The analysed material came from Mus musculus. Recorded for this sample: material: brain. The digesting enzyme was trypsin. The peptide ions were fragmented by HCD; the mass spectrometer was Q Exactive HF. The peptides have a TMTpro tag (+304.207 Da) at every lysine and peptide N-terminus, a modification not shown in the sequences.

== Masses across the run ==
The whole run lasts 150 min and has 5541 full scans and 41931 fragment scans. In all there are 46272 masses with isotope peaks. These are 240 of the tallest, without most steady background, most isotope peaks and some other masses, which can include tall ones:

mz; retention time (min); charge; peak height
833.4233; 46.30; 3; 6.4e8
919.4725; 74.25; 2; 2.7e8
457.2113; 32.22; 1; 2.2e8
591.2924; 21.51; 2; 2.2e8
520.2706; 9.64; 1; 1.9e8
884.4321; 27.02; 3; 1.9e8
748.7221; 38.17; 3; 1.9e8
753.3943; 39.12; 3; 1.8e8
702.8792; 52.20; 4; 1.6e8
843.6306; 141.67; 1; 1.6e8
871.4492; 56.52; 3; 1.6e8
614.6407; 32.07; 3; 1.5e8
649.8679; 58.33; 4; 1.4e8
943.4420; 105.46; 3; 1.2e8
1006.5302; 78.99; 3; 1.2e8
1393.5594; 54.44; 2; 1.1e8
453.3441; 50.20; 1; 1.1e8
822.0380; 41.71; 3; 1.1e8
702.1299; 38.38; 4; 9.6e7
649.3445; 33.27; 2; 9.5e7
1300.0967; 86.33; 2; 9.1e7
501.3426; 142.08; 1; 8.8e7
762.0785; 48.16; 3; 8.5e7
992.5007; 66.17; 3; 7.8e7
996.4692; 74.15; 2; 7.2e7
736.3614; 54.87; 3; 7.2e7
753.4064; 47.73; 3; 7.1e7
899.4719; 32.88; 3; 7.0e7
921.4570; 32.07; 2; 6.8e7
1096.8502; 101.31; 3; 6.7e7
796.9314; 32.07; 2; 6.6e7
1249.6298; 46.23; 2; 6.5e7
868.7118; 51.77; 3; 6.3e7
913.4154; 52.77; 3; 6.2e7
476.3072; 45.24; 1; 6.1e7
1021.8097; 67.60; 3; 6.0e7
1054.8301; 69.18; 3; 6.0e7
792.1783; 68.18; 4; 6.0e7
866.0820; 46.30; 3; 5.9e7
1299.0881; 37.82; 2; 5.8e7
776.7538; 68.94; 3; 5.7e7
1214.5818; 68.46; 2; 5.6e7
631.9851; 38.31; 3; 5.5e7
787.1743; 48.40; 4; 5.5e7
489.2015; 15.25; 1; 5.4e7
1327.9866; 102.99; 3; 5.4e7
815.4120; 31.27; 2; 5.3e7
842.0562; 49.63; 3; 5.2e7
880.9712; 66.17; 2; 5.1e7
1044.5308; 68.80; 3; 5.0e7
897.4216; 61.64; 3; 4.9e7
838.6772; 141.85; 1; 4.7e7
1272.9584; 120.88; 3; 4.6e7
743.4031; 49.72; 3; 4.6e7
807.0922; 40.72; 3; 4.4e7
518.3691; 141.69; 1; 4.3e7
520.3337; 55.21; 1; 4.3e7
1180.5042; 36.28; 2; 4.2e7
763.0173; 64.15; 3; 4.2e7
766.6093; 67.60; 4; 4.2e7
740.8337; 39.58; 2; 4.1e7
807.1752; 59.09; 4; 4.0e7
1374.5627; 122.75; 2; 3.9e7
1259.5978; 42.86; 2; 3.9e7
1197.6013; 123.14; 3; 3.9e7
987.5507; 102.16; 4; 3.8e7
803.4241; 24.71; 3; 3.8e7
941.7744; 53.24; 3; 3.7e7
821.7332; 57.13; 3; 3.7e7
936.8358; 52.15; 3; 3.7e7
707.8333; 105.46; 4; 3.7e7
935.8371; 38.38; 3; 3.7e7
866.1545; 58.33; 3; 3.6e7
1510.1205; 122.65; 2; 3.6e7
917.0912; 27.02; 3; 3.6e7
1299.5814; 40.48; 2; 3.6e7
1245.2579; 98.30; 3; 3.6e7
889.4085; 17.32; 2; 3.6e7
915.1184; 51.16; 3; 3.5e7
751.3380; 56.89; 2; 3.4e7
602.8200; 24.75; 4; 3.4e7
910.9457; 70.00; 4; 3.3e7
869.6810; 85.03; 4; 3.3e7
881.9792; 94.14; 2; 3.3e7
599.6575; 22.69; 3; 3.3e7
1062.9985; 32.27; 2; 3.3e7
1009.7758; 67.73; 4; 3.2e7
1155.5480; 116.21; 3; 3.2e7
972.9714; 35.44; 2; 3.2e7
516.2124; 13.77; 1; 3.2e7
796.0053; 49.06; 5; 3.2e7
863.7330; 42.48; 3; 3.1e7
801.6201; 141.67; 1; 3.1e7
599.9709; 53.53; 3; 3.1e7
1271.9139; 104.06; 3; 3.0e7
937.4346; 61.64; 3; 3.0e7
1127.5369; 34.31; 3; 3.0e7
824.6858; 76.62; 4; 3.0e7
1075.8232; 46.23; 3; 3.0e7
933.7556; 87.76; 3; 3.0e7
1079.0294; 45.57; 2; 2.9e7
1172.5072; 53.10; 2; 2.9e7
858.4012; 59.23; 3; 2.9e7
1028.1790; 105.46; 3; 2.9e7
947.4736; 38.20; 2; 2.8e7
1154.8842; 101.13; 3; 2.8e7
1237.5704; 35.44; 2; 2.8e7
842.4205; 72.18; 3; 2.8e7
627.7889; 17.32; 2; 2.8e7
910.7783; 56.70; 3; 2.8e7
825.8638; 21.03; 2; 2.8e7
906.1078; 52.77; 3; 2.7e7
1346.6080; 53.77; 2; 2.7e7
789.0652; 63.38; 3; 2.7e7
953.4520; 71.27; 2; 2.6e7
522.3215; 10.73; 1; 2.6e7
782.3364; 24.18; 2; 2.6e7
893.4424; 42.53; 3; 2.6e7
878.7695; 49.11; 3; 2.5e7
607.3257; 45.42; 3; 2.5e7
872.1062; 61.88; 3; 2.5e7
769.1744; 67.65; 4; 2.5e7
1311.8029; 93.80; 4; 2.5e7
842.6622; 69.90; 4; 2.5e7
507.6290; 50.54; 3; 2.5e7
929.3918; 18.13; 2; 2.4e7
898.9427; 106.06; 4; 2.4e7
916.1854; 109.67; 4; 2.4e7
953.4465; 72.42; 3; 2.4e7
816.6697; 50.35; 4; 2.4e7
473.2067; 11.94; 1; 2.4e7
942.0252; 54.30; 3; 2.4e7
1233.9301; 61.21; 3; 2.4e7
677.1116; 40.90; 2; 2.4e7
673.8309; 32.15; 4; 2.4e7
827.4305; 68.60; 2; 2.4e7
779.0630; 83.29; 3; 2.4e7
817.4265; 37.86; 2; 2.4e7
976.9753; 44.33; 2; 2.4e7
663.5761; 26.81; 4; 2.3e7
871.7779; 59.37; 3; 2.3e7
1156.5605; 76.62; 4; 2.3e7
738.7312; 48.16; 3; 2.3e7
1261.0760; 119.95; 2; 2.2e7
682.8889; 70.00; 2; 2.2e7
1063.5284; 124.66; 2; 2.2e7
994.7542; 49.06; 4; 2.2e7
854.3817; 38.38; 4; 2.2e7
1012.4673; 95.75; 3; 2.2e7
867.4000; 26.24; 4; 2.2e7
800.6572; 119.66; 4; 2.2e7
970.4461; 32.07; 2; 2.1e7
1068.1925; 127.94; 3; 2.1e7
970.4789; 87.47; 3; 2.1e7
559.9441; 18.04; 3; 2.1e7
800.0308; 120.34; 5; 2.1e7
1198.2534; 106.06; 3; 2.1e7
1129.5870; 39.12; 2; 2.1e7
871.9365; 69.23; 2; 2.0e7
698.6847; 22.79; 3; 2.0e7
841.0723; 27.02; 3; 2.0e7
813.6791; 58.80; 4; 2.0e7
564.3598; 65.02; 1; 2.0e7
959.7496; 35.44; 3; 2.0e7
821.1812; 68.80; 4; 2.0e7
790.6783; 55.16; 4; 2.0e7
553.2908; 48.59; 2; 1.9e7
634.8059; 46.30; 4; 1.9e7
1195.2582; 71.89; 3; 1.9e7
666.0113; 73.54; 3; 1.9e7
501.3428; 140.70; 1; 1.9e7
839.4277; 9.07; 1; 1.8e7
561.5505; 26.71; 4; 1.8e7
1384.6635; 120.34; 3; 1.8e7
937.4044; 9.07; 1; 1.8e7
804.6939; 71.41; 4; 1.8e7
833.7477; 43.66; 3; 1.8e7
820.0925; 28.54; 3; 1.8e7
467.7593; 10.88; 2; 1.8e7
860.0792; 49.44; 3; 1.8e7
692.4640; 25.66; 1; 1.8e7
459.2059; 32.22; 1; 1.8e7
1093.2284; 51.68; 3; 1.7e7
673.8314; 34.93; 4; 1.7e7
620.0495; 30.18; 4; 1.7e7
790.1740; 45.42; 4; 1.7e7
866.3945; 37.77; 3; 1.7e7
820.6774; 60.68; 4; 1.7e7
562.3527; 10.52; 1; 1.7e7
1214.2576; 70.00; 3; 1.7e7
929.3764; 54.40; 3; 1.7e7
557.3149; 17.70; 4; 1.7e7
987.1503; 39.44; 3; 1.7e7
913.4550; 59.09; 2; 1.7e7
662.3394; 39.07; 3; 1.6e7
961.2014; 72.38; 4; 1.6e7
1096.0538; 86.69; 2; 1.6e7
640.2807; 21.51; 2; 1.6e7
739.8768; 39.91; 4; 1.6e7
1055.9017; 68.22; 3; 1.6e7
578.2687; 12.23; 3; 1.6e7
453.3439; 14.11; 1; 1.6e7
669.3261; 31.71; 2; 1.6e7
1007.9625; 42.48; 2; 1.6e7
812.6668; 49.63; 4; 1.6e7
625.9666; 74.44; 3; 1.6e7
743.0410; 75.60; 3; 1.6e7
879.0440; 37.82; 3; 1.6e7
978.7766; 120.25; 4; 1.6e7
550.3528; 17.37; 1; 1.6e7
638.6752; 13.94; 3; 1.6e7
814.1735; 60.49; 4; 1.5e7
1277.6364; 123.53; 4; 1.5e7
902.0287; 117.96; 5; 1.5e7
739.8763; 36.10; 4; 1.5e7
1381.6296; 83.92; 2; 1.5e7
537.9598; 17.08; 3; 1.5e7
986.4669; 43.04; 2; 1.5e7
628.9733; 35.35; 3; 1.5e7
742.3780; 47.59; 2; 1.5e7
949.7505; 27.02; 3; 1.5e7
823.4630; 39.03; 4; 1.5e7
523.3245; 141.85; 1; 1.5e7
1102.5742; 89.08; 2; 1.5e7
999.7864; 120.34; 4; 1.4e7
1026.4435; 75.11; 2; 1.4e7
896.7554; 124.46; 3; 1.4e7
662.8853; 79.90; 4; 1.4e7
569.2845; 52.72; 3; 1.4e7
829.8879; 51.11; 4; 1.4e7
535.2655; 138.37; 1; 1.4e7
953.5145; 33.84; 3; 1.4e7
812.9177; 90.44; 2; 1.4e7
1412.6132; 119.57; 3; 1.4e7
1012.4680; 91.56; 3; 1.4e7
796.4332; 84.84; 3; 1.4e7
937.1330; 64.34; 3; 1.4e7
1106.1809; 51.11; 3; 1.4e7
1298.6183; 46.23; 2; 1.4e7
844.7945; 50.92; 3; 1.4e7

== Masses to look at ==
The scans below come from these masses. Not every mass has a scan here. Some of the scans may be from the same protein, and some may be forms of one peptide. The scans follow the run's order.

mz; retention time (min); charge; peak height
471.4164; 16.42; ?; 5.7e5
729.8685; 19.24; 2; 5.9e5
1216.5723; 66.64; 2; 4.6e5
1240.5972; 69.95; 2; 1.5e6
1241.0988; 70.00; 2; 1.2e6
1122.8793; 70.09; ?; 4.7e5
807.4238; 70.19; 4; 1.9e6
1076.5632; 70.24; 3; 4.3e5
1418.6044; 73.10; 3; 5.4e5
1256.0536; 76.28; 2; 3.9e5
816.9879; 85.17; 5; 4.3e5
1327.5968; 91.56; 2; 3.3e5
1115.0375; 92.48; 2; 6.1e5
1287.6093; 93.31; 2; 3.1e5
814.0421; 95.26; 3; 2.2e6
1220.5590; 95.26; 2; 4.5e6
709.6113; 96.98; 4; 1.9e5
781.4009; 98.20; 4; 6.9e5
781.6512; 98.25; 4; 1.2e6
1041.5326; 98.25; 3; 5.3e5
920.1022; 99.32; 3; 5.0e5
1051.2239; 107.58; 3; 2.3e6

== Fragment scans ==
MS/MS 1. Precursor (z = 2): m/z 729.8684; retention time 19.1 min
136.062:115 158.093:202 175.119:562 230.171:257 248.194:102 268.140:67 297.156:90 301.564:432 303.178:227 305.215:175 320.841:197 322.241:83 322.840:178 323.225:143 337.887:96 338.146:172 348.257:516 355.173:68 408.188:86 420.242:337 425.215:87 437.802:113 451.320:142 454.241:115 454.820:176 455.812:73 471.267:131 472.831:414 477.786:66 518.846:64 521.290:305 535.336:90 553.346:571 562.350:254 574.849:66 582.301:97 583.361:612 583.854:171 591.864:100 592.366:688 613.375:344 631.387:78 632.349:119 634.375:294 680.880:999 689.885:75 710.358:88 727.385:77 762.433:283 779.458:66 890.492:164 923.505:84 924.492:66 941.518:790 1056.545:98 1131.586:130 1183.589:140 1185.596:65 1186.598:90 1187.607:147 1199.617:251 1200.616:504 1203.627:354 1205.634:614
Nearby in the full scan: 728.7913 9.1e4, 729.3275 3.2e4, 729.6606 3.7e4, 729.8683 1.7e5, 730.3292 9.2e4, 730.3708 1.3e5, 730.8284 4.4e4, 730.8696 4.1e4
Peptide: DTIQQVS(+79.97)QR
Posterior probability: 0.99
Protein: Oxidation resistance protein 1 (Oxr1, Q4KMM3)
Matched peaks: {"175.12": "y1", "303.18": "y2", "420.24": "b1", "521.29": "b2", "634.38": "b3", "762.43": "b4", "890.49": "b5", "158.09": "y1-NH3", "471.27": "y4-H3PO4", "727.39": "y6-H3PO4", "941.52": "y8-H3PO4", "680.88": "p-H3PO4^2", "305.22": "whole tag"}

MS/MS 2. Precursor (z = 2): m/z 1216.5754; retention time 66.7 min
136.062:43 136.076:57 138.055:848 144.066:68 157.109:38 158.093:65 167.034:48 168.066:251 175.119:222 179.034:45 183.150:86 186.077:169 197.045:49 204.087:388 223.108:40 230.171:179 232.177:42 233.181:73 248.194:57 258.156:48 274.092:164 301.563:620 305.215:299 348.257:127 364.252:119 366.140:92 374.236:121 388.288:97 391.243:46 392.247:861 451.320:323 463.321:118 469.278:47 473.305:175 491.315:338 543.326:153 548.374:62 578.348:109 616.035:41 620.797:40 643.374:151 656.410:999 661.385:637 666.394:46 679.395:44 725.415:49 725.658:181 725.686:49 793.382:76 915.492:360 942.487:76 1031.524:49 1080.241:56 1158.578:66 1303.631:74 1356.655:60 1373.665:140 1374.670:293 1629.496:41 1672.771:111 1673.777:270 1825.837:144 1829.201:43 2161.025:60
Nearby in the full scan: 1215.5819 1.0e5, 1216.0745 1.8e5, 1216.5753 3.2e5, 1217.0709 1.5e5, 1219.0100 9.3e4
Peptide: SVST(+79.97)PSDAGSQDSGDLGPLTR picked at isotope +1
Posterior probability: 0.50
Competing matches: SVSTPS(+79.97)DAGSQDSGDLGPLTR picked at isotope +1 (prob. 0.45)
Protein: Cytoplasmic dynein 1 intermediate chain 1 (Dync1i1, O88485)
Matched peaks for the first candidate: {"175.12": "y1", "543.33": "y5", "656.41": "y6", "915.49": "y9", "1158.58": "y11", "1373.67": "y14", "1672.77": "y17", "392.25": "b1", "491.32": "b2", "578.35": "b3", "157.11": "y1-H2O", "158.09": "y1-NH3", "258.16": "y2-H2O", "469.28": "y4-NH3", "473.31": "b2-H2O", "661.39": "b4-H3PO4", "364.25": "a1", "463.32": "a2", "305.22": "whole tag", "1374.67": "y14 13C", "1673.78": "y17 13C"}

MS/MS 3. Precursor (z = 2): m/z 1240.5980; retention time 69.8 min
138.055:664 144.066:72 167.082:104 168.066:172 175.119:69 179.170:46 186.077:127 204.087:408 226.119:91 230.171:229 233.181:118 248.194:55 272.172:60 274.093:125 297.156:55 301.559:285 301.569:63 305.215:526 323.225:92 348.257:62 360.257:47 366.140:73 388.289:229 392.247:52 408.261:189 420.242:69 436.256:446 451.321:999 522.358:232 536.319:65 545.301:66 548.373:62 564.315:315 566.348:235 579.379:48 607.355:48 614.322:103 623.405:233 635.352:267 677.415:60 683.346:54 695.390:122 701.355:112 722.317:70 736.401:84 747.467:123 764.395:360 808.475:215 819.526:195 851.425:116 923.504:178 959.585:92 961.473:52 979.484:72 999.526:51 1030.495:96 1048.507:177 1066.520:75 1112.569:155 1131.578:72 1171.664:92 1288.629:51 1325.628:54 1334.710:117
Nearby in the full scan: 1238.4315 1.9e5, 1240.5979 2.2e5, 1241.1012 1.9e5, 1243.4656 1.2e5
Peptide: MQAESQS(+79.97)PTNVDLEDK
Posterior probability: 0.90
Competing matches: MQAESQSPT(+79.97)NVDLEDK (prob. 0.10)
Protein: 182 kDa tankyrase-1-binding protein (Tnks1bp1, P58871)
Matched peaks for the first candidate: {"451.32": "y1", "566.35": "y2", "695.39": "y3", "808.48": "y4", "923.50": "y5", "1334.71": "y9", "436.26": "b1", "564.32": "b2", "635.35": "b3", "764.40": "b4", "851.43": "b5", "979.48": "b6", "961.47": "b6-H2O", "1048.51": "b7-H3PO4", "408.26": "a1", "536.32": "a2", "607.36": "a3", "736.40": "a4", "305.22": "whole tag"}

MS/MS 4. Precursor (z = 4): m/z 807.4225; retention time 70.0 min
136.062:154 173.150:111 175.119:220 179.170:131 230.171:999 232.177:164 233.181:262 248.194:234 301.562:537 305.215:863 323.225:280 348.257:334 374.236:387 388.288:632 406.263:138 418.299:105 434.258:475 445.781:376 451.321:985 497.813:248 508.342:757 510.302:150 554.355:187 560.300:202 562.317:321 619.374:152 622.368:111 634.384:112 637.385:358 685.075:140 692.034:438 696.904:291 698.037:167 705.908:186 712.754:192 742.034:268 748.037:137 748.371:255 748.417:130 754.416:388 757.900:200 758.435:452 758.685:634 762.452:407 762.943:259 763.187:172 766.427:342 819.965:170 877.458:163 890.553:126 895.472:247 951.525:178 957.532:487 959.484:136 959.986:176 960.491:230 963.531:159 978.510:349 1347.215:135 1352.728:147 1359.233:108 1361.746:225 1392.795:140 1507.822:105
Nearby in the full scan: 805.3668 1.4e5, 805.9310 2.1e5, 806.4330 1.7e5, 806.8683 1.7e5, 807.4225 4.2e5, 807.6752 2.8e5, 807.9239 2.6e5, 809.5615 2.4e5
Peptide: EQKLS(+79.97)TDDLKT(+79.97)EEEGK
Posterior probability: 0.60
Competing matches: EQKLST(+79.97)DDLKT(+79.97)EEEGK (prob. 0.35)
Protein: Sodium channel regulatory subunit beta-2 (Scn2b, Q56A07)
Matched peaks for the first candidate: {"451.32": "y1", "508.34": "y2", "637.39": "y3", "766.43": "y4", "895.47": "y5", "434.26": "b1", "562.32": "b2", "497.81": "b3^2", "554.36": "b4^2", "619.37": "y3-H2O", "748.42": "y4-H2O", "877.46": "y5-H2O", "978.51": "y6-H3PO4", "705.91": "y7-H3PO4^2", "762.45": "y8-H3PO4^2", "819.97": "y9-H3PO4^2", "1392.80": "b7-H3PO4", "696.90": "b7-H3PO4^2", "1507.82": "b8-H3PO4", "754.42": "b8-H3PO4^2", "406.26": "a1", "305.22": "whole tag"}

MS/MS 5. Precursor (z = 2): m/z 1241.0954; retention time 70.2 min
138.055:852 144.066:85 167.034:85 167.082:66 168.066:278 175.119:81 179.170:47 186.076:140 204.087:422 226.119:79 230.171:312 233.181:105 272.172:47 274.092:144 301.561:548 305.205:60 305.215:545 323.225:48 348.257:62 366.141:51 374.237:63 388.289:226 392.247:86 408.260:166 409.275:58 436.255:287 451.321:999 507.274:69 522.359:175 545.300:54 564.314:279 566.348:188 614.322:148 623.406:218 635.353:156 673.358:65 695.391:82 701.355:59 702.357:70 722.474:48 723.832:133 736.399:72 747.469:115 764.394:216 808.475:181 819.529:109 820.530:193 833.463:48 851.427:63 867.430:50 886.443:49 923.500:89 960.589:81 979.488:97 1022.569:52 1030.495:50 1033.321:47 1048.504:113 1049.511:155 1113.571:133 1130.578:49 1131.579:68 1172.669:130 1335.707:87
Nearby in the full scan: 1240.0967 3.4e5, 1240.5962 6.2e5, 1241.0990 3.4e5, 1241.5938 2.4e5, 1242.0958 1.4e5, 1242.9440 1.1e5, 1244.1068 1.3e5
Against scan 3, this peptide measures about 0.99 Da heavier. Recurring here: that scan's b4, b5, b6, y1, y2, y3, y4 and y5. Moved by the same mass: that scan's y9 to 1335.71.
Peptide: MQAESQS(+79.97)PTN(+0.98)VDLEDK
Posterior probability: 0.75
Competing matches: MQAESQS(+79.97)PTNVDLEDK picked at isotope +1 (prob. 0.15)
Protein: 182 kDa tankyrase-1-binding protein (Tnks1bp1, P58871)
Matched peaks for the first candidate: {"451.32": "y1", "566.35": "y2", "695.39": "y3", "808.48": "y4", "923.50": "y5", "1022.57": "y6", "1335.71": "y9", "436.26": "b1", "564.31": "b2", "635.35": "b3", "764.39": "b4", "851.43": "b5", "979.49": "b6", "1048.50": "b7-H3PO4", "408.26": "a1", "736.40": "a4", "305.22": "whole tag"}

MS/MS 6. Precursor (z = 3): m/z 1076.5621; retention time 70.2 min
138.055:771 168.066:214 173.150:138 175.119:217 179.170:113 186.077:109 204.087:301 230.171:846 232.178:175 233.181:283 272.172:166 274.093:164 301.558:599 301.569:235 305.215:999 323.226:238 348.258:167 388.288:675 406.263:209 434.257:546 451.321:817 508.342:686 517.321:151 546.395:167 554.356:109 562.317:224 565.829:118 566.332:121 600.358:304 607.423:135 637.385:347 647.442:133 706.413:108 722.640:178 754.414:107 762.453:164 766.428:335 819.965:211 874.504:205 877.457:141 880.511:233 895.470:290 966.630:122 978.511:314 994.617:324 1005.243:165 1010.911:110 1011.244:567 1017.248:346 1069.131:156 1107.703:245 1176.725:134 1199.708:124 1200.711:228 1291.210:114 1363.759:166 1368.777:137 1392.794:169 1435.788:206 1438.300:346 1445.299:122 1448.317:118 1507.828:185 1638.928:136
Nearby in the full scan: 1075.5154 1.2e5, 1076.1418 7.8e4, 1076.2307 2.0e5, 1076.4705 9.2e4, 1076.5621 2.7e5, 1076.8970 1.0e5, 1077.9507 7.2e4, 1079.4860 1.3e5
Peptide: EQKLS(+79.97)TDDLKT(+79.97)EEEGK picked at isotope +1
Posterior probability: 0.70
Competing matches: EQKLST(+79.97)DDLKT(+79.97)EEEGK picked at isotope +1 (prob. 0.25)
Protein: Sodium channel regulatory subunit beta-2 (Scn2b, Q56A07)
Matched peaks for the first candidate: {"451.32": "y1", "508.34": "y2", "637.39": "y3", "766.43": "y4", "895.47": "y5", "434.26": "b1", "562.32": "b2", "994.62": "b3", "1107.70": "b4", "554.36": "b4^2", "877.46": "y5-H2O", "978.51": "y6-H3PO4", "762.45": "y8-H3PO4^2", "1638.93": "y9-H3PO4", "819.97": "y9-H3PO4^2", "1176.73": "b5-H3PO4", "1392.79": "b7-H3PO4", "1507.83": "b8-H3PO4", "754.41": "b8-H3PO4^2", "406.26": "a1", "966.63": "a3", "305.22": "whole tag"}

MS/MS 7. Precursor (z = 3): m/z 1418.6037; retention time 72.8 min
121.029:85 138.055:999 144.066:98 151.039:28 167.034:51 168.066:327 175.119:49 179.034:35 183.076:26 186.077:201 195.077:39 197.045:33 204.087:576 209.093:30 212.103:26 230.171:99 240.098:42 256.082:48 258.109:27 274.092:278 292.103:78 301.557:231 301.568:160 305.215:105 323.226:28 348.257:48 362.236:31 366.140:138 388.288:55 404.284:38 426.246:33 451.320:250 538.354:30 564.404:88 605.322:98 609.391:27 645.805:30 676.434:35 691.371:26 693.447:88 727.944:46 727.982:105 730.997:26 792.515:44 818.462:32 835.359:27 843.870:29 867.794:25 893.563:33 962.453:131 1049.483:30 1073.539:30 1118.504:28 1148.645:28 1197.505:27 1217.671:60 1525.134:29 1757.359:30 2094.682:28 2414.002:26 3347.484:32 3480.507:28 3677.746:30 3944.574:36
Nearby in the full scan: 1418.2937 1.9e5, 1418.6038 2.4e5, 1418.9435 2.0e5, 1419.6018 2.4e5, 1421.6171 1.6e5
Peptide: GQDNQDSS(+79.97)HQESSLQQEAGEDSVS(+79.97)S(+79.97)GETVELK
Posterior probability: 0.20
Competing matches: GQDNQDSS(+79.97)HQESSLQQEAGEDS(+79.97)VSS(+79.97)GETVELK (prob. 0.15); GQDNQDSSHQESS(+79.97)LQQEAGEDSVS(+79.97)S(+79.97)GETVELK (prob. 0.10); GQDNQDSSHQES(+79.97)SLQQEAGEDSVS(+79.97)S(+79.97)GETVELK (prob. 0.10)
Protein: Oxidation resistance protein 1 (Oxr1, Q4KMM3), if the peptide is right
Matched peaks for the first candidate: {"451.32": "y1", "564.40": "y2", "693.45": "y3", "792.52": "y4", "893.56": "y5", "362.24": "b1", "605.32": "b3", "962.45": "b6", "1049.48": "b7", "1148.65": "y8-H3PO4", "1118.50": "b8-H3PO4", "843.87": "b13-H3PO4^2", "1197.51": "b19-NH3^2", "305.22": "whole tag"}

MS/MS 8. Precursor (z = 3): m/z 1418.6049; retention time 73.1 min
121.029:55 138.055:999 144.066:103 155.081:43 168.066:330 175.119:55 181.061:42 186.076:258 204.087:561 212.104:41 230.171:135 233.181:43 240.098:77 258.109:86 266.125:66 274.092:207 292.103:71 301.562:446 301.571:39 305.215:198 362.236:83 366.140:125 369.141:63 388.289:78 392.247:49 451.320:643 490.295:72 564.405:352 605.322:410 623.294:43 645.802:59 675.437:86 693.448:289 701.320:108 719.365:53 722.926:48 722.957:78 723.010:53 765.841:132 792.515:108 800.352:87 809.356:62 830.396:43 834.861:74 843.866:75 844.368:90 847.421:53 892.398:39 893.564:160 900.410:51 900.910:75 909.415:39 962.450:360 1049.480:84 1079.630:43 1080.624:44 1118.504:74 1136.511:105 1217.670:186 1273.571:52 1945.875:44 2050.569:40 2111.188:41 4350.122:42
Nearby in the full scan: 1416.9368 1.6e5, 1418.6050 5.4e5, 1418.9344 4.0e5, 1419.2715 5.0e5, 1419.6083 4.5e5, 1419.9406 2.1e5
Peptide: GQDNQDSSHQESS(+79.97)LQQEAGEDSVS(+79.97)S(+79.97)GETVELK
Posterior probability: 0.35
Competing matches: GQDNQDSSHQESS(+79.97)LQQEAGEDS(+79.97)VSS(+79.97)GETVELK (prob. 0.30); GQDNQDSSHQESS(+79.97)LQQEAGEDS(+79.97)VS(+79.97)SGETVELK (prob. 0.20); GQDNQDSSHQESSLQQEAGEDS(+79.97)VS(+79.97)S(+79.97)GETVELK (prob. 0.05)
Protein: Oxidation resistance protein 1 (Oxr1, Q4KMM3)
Matched peaks for the first candidate: {"451.32": "y1", "564.41": "y2", "693.45": "y3", "792.52": "y4", "893.56": "y5", "1079.63": "y7", "362.24": "b1", "490.30": "b2", "605.32": "b3", "719.37": "b4", "847.42": "b5", "962.45": "b6", "1049.48": "b7", "1136.51": "b8", "1273.57": "b9", "701.32": "b10^2", "765.84": "b11^2", "809.36": "b12^2", "675.44": "y3-H2O", "830.40": "b5-NH3", "1118.50": "b8-H2O", "843.87": "b13-H3PO4^2", "900.41": "b14-H3PO4^2", "240.10": "internal QE-H2O", "258.11": "internal QE", "266.13": "internal HQ", "305.22": "whole tag", "844.37": "b13-H3PO4^2 13C", "900.91": "b14-H3PO4^2 13C", "1080.62": "y7 13C"}

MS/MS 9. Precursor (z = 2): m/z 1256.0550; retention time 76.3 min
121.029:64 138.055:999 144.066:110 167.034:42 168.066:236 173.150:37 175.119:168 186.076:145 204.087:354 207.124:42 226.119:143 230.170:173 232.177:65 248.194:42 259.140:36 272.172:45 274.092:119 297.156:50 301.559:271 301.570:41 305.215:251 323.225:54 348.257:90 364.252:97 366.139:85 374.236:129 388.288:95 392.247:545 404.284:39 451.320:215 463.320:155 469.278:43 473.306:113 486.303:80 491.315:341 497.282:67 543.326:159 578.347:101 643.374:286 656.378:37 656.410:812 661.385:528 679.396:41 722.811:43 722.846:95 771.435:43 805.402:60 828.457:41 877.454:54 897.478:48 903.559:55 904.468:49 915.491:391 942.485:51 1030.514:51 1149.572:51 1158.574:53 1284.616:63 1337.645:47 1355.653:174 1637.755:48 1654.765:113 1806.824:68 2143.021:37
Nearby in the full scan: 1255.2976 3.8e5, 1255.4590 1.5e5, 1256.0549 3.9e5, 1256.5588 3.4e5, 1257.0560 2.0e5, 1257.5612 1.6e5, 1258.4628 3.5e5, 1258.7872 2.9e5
Peptide: SVST(+79.97)PSDAGS(+79.97)QDSGDLGPLTR
Posterior probability: 0.65
Competing matches: SVSTPS(+79.97)DAGS(+79.97)QDSGDLGPLTR (prob. 0.35)
Protein: Cytoplasmic dynein 1 intermediate chain 1 (Dync1i1, O88485)
Matched peaks for the first candidate: {"175.12": "y1", "486.30": "y4", "543.33": "y5", "656.41": "y6", "771.44": "y7", "828.46": "y8", "915.49": "y9", "1030.51": "y10", "1158.57": "y11", "392.25": "b1", "491.32": "b2", "578.35": "b3", "259.14": "y2-NH3", "469.28": "y4-NH3", "897.48": "y9-H2O", "1284.62": "y13-H3PO4", "1355.65": "y14-H3PO4", "1654.77": "y17-H3PO4", "473.31": "b2-H2O", "661.39": "b4-H3PO4", "364.25": "a1", "463.32": "a2", "305.22": "whole tag"}

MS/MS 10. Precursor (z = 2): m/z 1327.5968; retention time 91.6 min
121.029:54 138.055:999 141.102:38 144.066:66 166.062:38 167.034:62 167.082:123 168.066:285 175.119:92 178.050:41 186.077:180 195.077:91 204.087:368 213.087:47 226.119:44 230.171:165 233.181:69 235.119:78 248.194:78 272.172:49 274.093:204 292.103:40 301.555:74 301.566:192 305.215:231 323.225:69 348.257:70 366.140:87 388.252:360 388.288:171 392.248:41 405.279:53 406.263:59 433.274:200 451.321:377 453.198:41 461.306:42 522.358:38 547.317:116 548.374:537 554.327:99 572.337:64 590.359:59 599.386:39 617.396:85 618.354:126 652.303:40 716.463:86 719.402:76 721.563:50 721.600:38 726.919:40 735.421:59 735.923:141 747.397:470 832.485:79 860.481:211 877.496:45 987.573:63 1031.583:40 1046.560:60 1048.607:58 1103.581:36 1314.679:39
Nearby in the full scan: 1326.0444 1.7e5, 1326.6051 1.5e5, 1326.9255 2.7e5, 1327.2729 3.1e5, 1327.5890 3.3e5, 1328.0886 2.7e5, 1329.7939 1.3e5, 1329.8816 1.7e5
Peptide: QNAEIWS(+79.97)STEET(+79.97)VS(+79.97)PK
Posterior probability: 0.35
Competing matches: QNAEIWSS(+79.97)TEET(+79.97)VS(+79.97)PK (prob. 0.15); QNAEIWS(+79.97)S(+79.97)TEETVS(+79.97)PK (prob. 0.15); QNAEIWSST(+79.97)EET(+79.97)VS(+79.97)PK (prob. 0.15)
Protein: Sorbin and SH3 domain-containing protein 2 (Sorbs2, Q3UTJ2), if the peptide is right
Matched peaks for the first candidate: {"451.32": "y1", "548.37": "y2", "433.27": "b1", "547.32": "b2", "618.35": "b3", "747.40": "b4", "860.48": "b5", "1046.56": "b6", "617.40": "y3-H3PO4", "716.46": "y4-H3PO4", "405.28": "a1", "590.36": "a3", "719.40": "a4", "832.49": "a5", "305.22": "whole tag"}

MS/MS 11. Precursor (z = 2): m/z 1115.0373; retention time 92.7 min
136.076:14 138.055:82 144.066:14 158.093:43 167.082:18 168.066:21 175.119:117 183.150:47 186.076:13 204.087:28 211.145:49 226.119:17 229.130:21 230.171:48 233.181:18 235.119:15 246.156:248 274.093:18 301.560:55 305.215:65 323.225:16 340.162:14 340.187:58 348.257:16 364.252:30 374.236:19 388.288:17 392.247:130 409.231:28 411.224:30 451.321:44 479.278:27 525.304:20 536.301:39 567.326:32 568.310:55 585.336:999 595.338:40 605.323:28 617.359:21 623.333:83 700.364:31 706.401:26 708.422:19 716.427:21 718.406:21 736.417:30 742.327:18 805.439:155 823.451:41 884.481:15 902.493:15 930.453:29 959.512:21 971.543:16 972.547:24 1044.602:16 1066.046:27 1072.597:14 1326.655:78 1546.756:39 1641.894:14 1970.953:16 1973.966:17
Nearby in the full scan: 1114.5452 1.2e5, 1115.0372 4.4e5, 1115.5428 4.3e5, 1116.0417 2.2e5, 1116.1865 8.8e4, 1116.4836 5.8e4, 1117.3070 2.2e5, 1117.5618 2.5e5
Peptide: SSGSLS(+79.97)PGLETEDPLEAR
Posterior probability: 0.99
Protein: 182 kDa tankyrase-1-binding protein (Tnks1bp1, P58871)
Matched peaks: {"175.12": "y1", "246.16": "y2", "585.34": "y5", "700.36": "y6", "930.45": "y8", "1326.66": "y12", "392.25": "b1", "479.28": "b2", "536.30": "b3", "623.33": "b4", "736.42": "b5", "158.09": "y1-NH3", "229.13": "y2-NH3", "567.33": "y5-H2O", "568.31": "y5-NH3", "605.32": "b4-H2O", "718.41": "b5-H2O", "805.44": "b6-H3PO4", "902.49": "b7-H3PO4", "959.51": "b8-H3PO4", "1072.60": "b9-H3PO4", "1546.76": "b13-H3PO4", "364.25": "a1", "595.34": "a4", "708.42": "a5", "1066.05": "p-H3PO4^2", "183.15": "internal PL-CO", "211.15": "internal PL", "340.19": "internal PLE", "411.22": "internal PLEA", "305.22": "whole tag"}

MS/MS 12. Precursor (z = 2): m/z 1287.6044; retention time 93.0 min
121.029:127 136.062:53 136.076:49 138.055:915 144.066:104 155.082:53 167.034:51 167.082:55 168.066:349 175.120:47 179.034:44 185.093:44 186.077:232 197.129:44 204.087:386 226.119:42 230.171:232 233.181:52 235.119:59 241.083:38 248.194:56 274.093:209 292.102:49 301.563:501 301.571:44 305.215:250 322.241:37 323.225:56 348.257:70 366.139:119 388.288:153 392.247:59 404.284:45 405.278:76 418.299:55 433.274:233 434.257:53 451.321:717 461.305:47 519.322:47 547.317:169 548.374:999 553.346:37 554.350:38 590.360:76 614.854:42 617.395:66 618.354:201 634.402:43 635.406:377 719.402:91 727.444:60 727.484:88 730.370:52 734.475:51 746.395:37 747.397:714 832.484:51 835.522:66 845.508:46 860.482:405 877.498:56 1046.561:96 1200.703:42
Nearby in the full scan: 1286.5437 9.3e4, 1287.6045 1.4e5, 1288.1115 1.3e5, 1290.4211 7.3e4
Peptide: QNAEIWS(+79.97)S(+79.97)TEETVSPK
Posterior probability: 0.45
Competing matches: QNAEIWS(+79.97)ST(+79.97)EETVSPK (prob. 0.35); QNAEIWSS(+79.97)T(+79.97)EETVSPK (prob. 0.15)
Protein: Sorbin and SH3 domain-containing protein 2 (Sorbs2, Q3UTJ2)
Matched peaks for the first candidate: {"451.32": "y1", "548.37": "y2", "635.41": "y3", "734.48": "y4", "835.52": "y5", "433.27": "b1", "547.32": "b2", "618.35": "b3", "747.40": "b4", "860.48": "b5", "1046.56": "b6", "617.40": "y3-H2O", "730.37": "b4-NH3", "405.28": "a1", "519.32": "a2", "590.36": "a3", "719.40": "a4", "832.48": "a5", "167.08": "internal SP-H2O", "185.09": "internal SP", "305.22": "whole tag"}

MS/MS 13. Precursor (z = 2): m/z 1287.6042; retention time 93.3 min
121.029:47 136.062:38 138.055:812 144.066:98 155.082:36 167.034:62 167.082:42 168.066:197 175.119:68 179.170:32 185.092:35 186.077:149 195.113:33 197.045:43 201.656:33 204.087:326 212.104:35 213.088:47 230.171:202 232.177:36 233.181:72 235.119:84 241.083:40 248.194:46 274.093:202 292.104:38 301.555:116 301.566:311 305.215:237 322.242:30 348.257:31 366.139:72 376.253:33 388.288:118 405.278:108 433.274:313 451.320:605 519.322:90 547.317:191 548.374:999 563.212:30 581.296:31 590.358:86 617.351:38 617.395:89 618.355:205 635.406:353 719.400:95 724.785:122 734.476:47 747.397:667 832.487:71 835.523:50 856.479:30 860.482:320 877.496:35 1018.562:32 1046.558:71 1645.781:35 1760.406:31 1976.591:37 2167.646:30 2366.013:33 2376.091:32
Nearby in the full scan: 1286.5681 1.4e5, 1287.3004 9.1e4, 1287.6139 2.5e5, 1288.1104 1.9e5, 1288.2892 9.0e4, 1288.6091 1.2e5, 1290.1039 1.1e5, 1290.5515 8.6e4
Peptide: QNAEIWS(+79.97)S(+79.97)TEETVSPK
Posterior probability: 0.40
Competing matches: QNAEIWS(+79.97)ST(+79.97)EETVSPK (prob. 0.30); QNAEIWSS(+79.97)T(+79.97)EETVSPK (prob. 0.20)
Protein: Sorbin and SH3 domain-containing protein 2 (Sorbs2, Q3UTJ2)
Matched peaks for the first candidate: {"451.32": "y1", "548.37": "y2", "635.41": "y3", "734.48": "y4", "835.52": "y5", "433.27": "b1", "547.32": "b2", "618.36": "b3", "747.40": "b4", "860.48": "b5", "1046.56": "b6", "617.40": "y3-H2O", "405.28": "a1", "519.32": "a2", "590.36": "a3", "719.40": "a4", "832.49": "a5", "1018.56": "a6", "167.08": "internal SP-H2O", "185.09": "internal SP", "305.22": "whole tag"}

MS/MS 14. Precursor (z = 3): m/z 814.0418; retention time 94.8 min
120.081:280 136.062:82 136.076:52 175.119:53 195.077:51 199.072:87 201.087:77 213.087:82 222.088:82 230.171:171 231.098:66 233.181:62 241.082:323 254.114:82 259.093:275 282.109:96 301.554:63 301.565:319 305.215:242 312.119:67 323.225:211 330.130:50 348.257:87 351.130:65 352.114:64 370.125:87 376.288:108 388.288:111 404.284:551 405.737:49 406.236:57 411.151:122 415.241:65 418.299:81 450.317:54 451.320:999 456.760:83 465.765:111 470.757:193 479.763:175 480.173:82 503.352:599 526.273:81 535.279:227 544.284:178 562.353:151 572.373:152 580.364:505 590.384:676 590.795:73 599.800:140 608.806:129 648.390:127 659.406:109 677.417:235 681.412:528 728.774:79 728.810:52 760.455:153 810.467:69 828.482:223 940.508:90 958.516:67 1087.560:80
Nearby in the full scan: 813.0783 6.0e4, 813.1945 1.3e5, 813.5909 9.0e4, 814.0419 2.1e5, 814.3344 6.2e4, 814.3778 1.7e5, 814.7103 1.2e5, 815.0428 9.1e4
Peptide: VVSST(+79.97)S(+79.97)EEEEAFTEK
Posterior probability: 0.95
Protein: Oxidation resistance protein 1 (Oxr1, Q4KMM3)
Matched peaks: {"451.32": "y1", "580.36": "y2", "681.41": "y3", "828.48": "y4", "404.28": "b1", "503.35": "b2", "590.38": "b3", "677.42": "b4", "562.35": "y2-H2O", "810.47": "y4-H2O", "405.74": "y4-H2O^2", "572.37": "b3-H2O", "659.41": "b4-H2O", "760.46": "b5-H3PO4", "376.29": "a1", "201.09": "internal EA", "213.09": "internal TE-H2O", "231.10": "internal TE", "241.08": "internal EE-H2O", "259.09": "internal EE", "312.12": "internal EEA-H2O", "330.13": "internal EEA", "120.08": "immonium F", "305.22": "whole tag"}

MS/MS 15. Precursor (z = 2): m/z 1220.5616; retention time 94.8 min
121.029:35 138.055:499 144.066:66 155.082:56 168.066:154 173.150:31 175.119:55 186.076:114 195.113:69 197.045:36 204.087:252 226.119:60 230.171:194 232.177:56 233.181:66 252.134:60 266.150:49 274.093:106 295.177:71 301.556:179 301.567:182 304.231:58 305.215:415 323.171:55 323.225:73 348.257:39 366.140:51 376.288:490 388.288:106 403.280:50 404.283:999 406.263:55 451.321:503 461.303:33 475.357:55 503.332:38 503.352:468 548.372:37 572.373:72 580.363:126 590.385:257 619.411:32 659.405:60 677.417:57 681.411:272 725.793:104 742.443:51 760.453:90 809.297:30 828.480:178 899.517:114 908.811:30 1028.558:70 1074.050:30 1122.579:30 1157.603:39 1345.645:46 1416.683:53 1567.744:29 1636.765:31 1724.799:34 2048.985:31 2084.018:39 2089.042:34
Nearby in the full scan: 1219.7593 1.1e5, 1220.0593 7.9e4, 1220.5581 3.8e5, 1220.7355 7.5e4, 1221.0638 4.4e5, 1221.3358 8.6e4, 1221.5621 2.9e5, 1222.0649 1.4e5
Same neutral mass as scan 14, at another charge and at about the same time. Shared peaks include that scan's b1, b2, b3, b4, y1, y2, y3 and y4.
Peptide: VVSST(+79.97)S(+79.97)EEEEAFTEK
Posterior probability: 0.90
Competing matches: VVSS(+79.97)TS(+79.97)EEEEAFTEK (prob. 0.05)
Protein: Oxidation resistance protein 1 (Oxr1, Q4KMM3)
Matched peaks for the first candidate: {"451.32": "y1", "580.36": "y2", "681.41": "y3", "828.48": "y4", "899.52": "y5", "1028.56": "y6", "1157.60": "y7", "404.28": "b1", "503.35": "b2", "590.39": "b3", "677.42": "b4", "572.37": "b3-H2O", "659.41": "b4-H2O", "760.45": "b5-H3PO4", "376.29": "a1", "475.36": "a2", "305.22": "whole tag"}

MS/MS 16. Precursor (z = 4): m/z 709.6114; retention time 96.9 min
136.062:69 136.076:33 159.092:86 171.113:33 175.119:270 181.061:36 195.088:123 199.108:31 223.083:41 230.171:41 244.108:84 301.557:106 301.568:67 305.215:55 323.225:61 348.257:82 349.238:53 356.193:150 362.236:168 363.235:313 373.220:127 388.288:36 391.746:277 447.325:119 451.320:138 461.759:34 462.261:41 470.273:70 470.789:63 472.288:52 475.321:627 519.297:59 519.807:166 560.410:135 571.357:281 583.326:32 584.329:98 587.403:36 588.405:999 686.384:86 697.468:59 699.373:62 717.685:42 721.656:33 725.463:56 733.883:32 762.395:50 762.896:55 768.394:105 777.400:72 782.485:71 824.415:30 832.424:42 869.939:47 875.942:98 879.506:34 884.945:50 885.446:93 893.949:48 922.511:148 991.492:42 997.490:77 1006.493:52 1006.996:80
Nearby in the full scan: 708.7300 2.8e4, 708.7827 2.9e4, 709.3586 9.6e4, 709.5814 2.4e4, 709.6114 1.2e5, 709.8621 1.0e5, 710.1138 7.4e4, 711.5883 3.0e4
Peptide: GLLHGWSQSS(+79.97)TEEVPRDVVPTR picked at isotope +1
Posterior probability: 0.60
Competing matches: GLLHGWS(+79.97)QSSTEEVPRDVVPTR picked at isotope +1 (prob. 0.30); GLLHGWSQS(+79.97)STEEVPRDVVPTR picked at isotope +1 (prob. 0.05)
Protein: Sorbin and SH3 domain-containing protein 2 (Sorbs2, Q3UTJ2)
Matched peaks for the first candidate: {"175.12": "y1", "373.22": "y3", "472.29": "y4", "571.36": "y5", "686.38": "y6", "470.27": "y8^2", "519.81": "y9^2", "584.33": "y10^2", "699.37": "y12^2", "362.24": "b1", "475.32": "b2", "588.41": "b3", "725.46": "b4", "363.24": "b4^2", "782.49": "b5", "391.75": "b5^2", "356.19": "y3-NH3", "922.51": "y8-NH3", "461.76": "y8-NH3^2", "733.88": "y13-H3PO4^2", "777.40": "y14-H3PO4^2", "884.95": "y16-H3PO4^2", "1006.49": "y18-H3PO4^2", "519.30": "b7-H2O^2", "583.33": "b8-H2O^2", "447.33": "a2", "560.41": "a3", "697.47": "a4", "171.11": "internal PT-CO", "195.09": "internal HG", "199.11": "internal PT", "244.11": "internal GW", "159.09": "immonium W", "305.22": "whole tag", "462.26": "y8-NH3^2 13C", "885.45": "y16-H3PO4^2 13C", "1007.00": "y18-H3PO4^2 13C"}

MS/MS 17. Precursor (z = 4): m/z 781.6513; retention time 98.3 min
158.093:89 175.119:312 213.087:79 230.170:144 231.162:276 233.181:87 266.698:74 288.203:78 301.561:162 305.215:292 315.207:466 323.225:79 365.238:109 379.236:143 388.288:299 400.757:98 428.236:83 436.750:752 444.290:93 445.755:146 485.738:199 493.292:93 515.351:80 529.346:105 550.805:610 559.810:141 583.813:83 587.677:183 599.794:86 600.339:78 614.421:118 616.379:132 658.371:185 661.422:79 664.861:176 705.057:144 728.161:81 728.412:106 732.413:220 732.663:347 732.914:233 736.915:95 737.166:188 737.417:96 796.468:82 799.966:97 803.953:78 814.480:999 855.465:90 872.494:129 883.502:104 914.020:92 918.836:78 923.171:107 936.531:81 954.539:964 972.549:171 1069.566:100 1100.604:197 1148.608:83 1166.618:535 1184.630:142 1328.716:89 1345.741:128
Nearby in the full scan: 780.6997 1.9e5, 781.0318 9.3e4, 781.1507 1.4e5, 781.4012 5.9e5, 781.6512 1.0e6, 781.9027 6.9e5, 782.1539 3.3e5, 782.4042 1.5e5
Peptide: RVS(+79.97)QDLDVEKPDAS(+79.97)PTSLQLR picked at isotope +1
Posterior probability: 0.90
Protein: SAM and SH3 domain-containing protein 1 (Sash1, P59808)
Matched peaks: {"175.12": "y1", "288.20": "y2", "529.35": "y4", "616.38": "y5", "814.48": "y7", "231.16": "b1^2", "485.74": "b5^2", "599.79": "b7^2", "158.09": "y1-NH3", "796.47": "y7-H2O", "883.50": "y8-H3PO4", "954.54": "y9-H3PO4", "1069.57": "y10-H3PO4", "1166.62": "y11-H3PO4", "583.81": "y11-H3PO4^2", "799.97": "y12-H3PO4^2", "914.02": "y14-H3PO4^2", "315.21": "b3-H3PO4^2", "379.24": "b4-H3PO4^2", "872.49": "b5-H3PO4", "436.75": "b5-H3PO4^2", "493.29": "b6-H3PO4^2", "1100.60": "b7-H3PO4", "550.81": "b7-H3PO4^2", "600.34": "b8-H3PO4^2", "1328.72": "b9-H3PO4", "664.86": "b9-H3PO4^2", "213.09": "internal PD", "661.42": "internal VEK", "305.22": "whole tag"}

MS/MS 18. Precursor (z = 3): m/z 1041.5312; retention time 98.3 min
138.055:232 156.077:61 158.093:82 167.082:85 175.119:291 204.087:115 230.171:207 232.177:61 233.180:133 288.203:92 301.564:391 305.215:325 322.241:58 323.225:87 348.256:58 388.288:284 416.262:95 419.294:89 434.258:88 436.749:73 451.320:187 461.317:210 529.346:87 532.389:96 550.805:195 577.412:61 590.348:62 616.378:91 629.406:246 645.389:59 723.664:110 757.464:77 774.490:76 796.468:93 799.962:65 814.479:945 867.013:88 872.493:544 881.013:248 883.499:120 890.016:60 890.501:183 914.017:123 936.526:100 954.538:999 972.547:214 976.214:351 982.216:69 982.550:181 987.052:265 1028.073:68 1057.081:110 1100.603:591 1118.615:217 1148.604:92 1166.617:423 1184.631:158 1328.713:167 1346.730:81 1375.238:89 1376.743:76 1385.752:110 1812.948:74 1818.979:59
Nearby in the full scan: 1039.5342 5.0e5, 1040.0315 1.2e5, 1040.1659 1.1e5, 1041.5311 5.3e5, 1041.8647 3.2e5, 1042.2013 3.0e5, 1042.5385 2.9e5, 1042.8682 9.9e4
Peptide: RVS(+79.97)QDLDVEKPDAS(+79.97)PTSLQLR
Posterior probability: 0.99
Protein: SAM and SH3 domain-containing protein 1 (Sash1, P59808)
Matched peaks: {"175.12": "y1", "288.20": "y2", "416.26": "y3", "529.35": "y4", "616.38": "y5", "814.48": "y7", "461.32": "b1", "158.09": "y1-NH3", "796.47": "y7-H2O", "883.50": "y8-H3PO4", "954.54": "y9-H3PO4", "1166.62": "y11-H3PO4", "799.96": "y12-H3PO4^2", "914.02": "y14-H3PO4^2", "1028.07": "y16-H3PO4^2", "629.41": "b3-H3PO4", "757.46": "b4-H3PO4", "872.49": "b5-H3PO4", "436.75": "b5-H3PO4^2", "1100.60": "b7-H3PO4", "550.81": "b7-H3PO4^2", "1328.71": "b9-H3PO4", "881.01": "b10-H3PO4^2", "987.05": "b12-H3PO4^2", "532.39": "a2", "645.39": "internal KPD", "305.22": "whole tag"}

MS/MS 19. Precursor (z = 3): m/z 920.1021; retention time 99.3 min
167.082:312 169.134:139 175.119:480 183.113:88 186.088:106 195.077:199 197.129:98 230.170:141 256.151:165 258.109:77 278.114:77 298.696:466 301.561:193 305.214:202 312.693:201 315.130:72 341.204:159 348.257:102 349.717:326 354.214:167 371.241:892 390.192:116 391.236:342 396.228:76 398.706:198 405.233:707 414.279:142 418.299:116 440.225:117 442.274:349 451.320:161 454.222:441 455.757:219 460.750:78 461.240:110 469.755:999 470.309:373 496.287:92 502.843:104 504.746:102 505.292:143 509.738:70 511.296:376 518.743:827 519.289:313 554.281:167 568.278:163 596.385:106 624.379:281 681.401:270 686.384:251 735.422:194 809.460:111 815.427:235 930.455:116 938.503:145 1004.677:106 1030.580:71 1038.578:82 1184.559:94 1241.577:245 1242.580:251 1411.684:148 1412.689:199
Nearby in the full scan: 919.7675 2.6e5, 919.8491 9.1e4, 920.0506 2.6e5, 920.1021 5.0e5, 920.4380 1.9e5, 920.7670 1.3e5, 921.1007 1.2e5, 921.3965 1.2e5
Peptide: HS(+79.97)LGQEVIGIGGS(+79.97)QDESEVPVR picked at isotope +1
Posterior probability: 0.99
Protein: 182 kDa tankyrase-1-binding protein (Tnks1bp1, P58871)
Matched peaks: {"175.12": "y1", "371.24": "y3", "470.31": "y4", "686.38": "y6", "815.43": "y7", "930.46": "y8", "442.27": "b1", "390.19": "b4^2", "454.22": "b5^2", "518.74": "b6^2", "568.28": "b7^2", "354.21": "y3-NH3", "1184.56": "y11-H3PO4", "1241.58": "y12-H3PO4", "1411.68": "y14-H3PO4", "511.30": "b2-H3PO4", "256.15": "b2-H3PO4^2", "624.38": "b3-H3PO4", "312.69": "b3-H3PO4^2", "681.40": "b4-H3PO4", "341.20": "b4-H3PO4^2", "809.46": "b5-H3PO4", "405.23": "b5-H3PO4^2", "938.50": "b6-H3PO4", "469.76": "b6-H3PO4^2", "509.74": "b6-H2O^2", "519.29": "b7-H3PO4^2", "414.28": "a1", "169.13": "internal VP-CO", "186.09": "internal GQ", "197.13": "internal VP", "258.11": "internal QE", "315.13": "internal GQE", "305.21": "whole tag", "1242.58": "y12-H3PO4 13C", "1412.69": "y14-H3PO4 13C"}

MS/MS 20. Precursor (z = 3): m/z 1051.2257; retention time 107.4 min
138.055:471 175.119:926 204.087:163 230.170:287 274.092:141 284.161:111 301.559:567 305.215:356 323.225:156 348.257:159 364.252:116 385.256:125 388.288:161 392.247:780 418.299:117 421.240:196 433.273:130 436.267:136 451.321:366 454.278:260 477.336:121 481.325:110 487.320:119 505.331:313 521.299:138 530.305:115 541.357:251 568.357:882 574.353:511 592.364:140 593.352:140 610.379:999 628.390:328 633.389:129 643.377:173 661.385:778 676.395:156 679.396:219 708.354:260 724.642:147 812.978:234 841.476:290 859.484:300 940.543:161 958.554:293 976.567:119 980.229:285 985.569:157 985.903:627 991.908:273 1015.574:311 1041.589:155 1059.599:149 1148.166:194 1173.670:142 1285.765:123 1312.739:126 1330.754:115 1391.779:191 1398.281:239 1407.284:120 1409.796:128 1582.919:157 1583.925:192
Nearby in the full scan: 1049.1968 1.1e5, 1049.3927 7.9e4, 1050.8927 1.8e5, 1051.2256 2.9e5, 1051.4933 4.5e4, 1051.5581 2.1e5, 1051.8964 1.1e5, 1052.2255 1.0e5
Peptide: unidentified

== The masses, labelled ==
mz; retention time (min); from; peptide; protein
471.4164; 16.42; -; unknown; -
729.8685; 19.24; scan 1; DTIQQVS(+79.97)QR; Oxr1
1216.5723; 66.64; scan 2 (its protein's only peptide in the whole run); SVST(+79.97)PSDAGSQDSGDLGPLTR picked at isotope +1 (site uncertain); Dync1i1 (rests on one peptide)
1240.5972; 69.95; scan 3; MQAESQS(+79.97)PTNVDLEDK (site uncertain); Tnks1bp1
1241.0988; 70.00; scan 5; MQAESQS(+79.97)PTN(+0.98)VDLEDK (uncertain); Tnks1bp1
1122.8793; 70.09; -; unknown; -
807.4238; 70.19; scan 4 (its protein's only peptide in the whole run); EQKLS(+79.97)TDDLKT(+79.97)EEEGK (site uncertain); Scn2b (rests on one peptide)
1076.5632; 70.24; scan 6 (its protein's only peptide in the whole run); EQKLS(+79.97)TDDLKT(+79.97)EEEGK picked at isotope +1 (site uncertain); Scn2b (rests on one peptide)
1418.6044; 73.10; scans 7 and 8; GQDNQDSSHQESS(+79.97)LQQEAGEDSVS(+79.97)S(+79.97)GETVELK (site uncertain); Oxr1
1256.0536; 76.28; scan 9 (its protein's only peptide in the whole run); SVST(+79.97)PSDAGS(+79.97)QDSGDLGPLTR (site uncertain); Dync1i1 (rests on one peptide)
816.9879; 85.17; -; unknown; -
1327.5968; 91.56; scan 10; QNAEIWS(+79.97)STEET(+79.97)VS(+79.97)PK (only a guess); Sorbs2, if the peptide is right
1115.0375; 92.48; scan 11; SSGSLS(+79.97)PGLETEDPLEAR; Tnks1bp1
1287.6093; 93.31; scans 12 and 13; QNAEIWS(+79.97)S(+79.97)TEETVSPK (site uncertain); Sorbs2
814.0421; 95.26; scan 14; VVSST(+79.97)S(+79.97)EEEEAFTEK; Oxr1
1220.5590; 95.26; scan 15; VVSST(+79.97)S(+79.97)EEEEAFTEK (site uncertain); Oxr1
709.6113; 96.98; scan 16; GLLHGWSQSS(+79.97)TEEVPRDVVPTR picked at isotope +1 (site uncertain); Sorbs2
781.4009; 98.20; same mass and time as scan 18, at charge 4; RVS(+79.97)QDLDVEKPDAS(+79.97)PTSLQLR; Sash1
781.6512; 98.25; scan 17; RVS(+79.97)QDLDVEKPDAS(+79.97)PTSLQLR picked at isotope +1; Sash1
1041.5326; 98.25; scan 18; RVS(+79.97)QDLDVEKPDAS(+79.97)PTSLQLR; Sash1
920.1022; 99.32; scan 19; HS(+79.97)LGQEVIGIGGS(+79.97)QDESEVPVR picked at isotope +1; Tnks1bp1
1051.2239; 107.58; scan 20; unknown; -

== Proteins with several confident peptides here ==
- Scans 1, 8, 14 and 15: 3 peptides of Oxidation resistance protein 1 (Oxr1, Q4KMM3). These scans cover residues 199-213, 439-470 and 512-520 of its 866 residues. Scan 7 may belong here too.
- Scans 3, 5, 11 and 19: 3 peptides of 182 kDa tankyrase-1-binding protein (Tnks1bp1, P58871). These scans cover residues 795-816, 1057-1072 and 1370-1387 of its 1720 residues.
- Scans 12, 13 and 16: 2 peptides of Sorbin and SH3 domain-containing protein 2 (Sorbs2, Q3UTJ2). These scans cover residues 443-458 and 568-589 of its 1180 residues. Scan 10 may belong here too.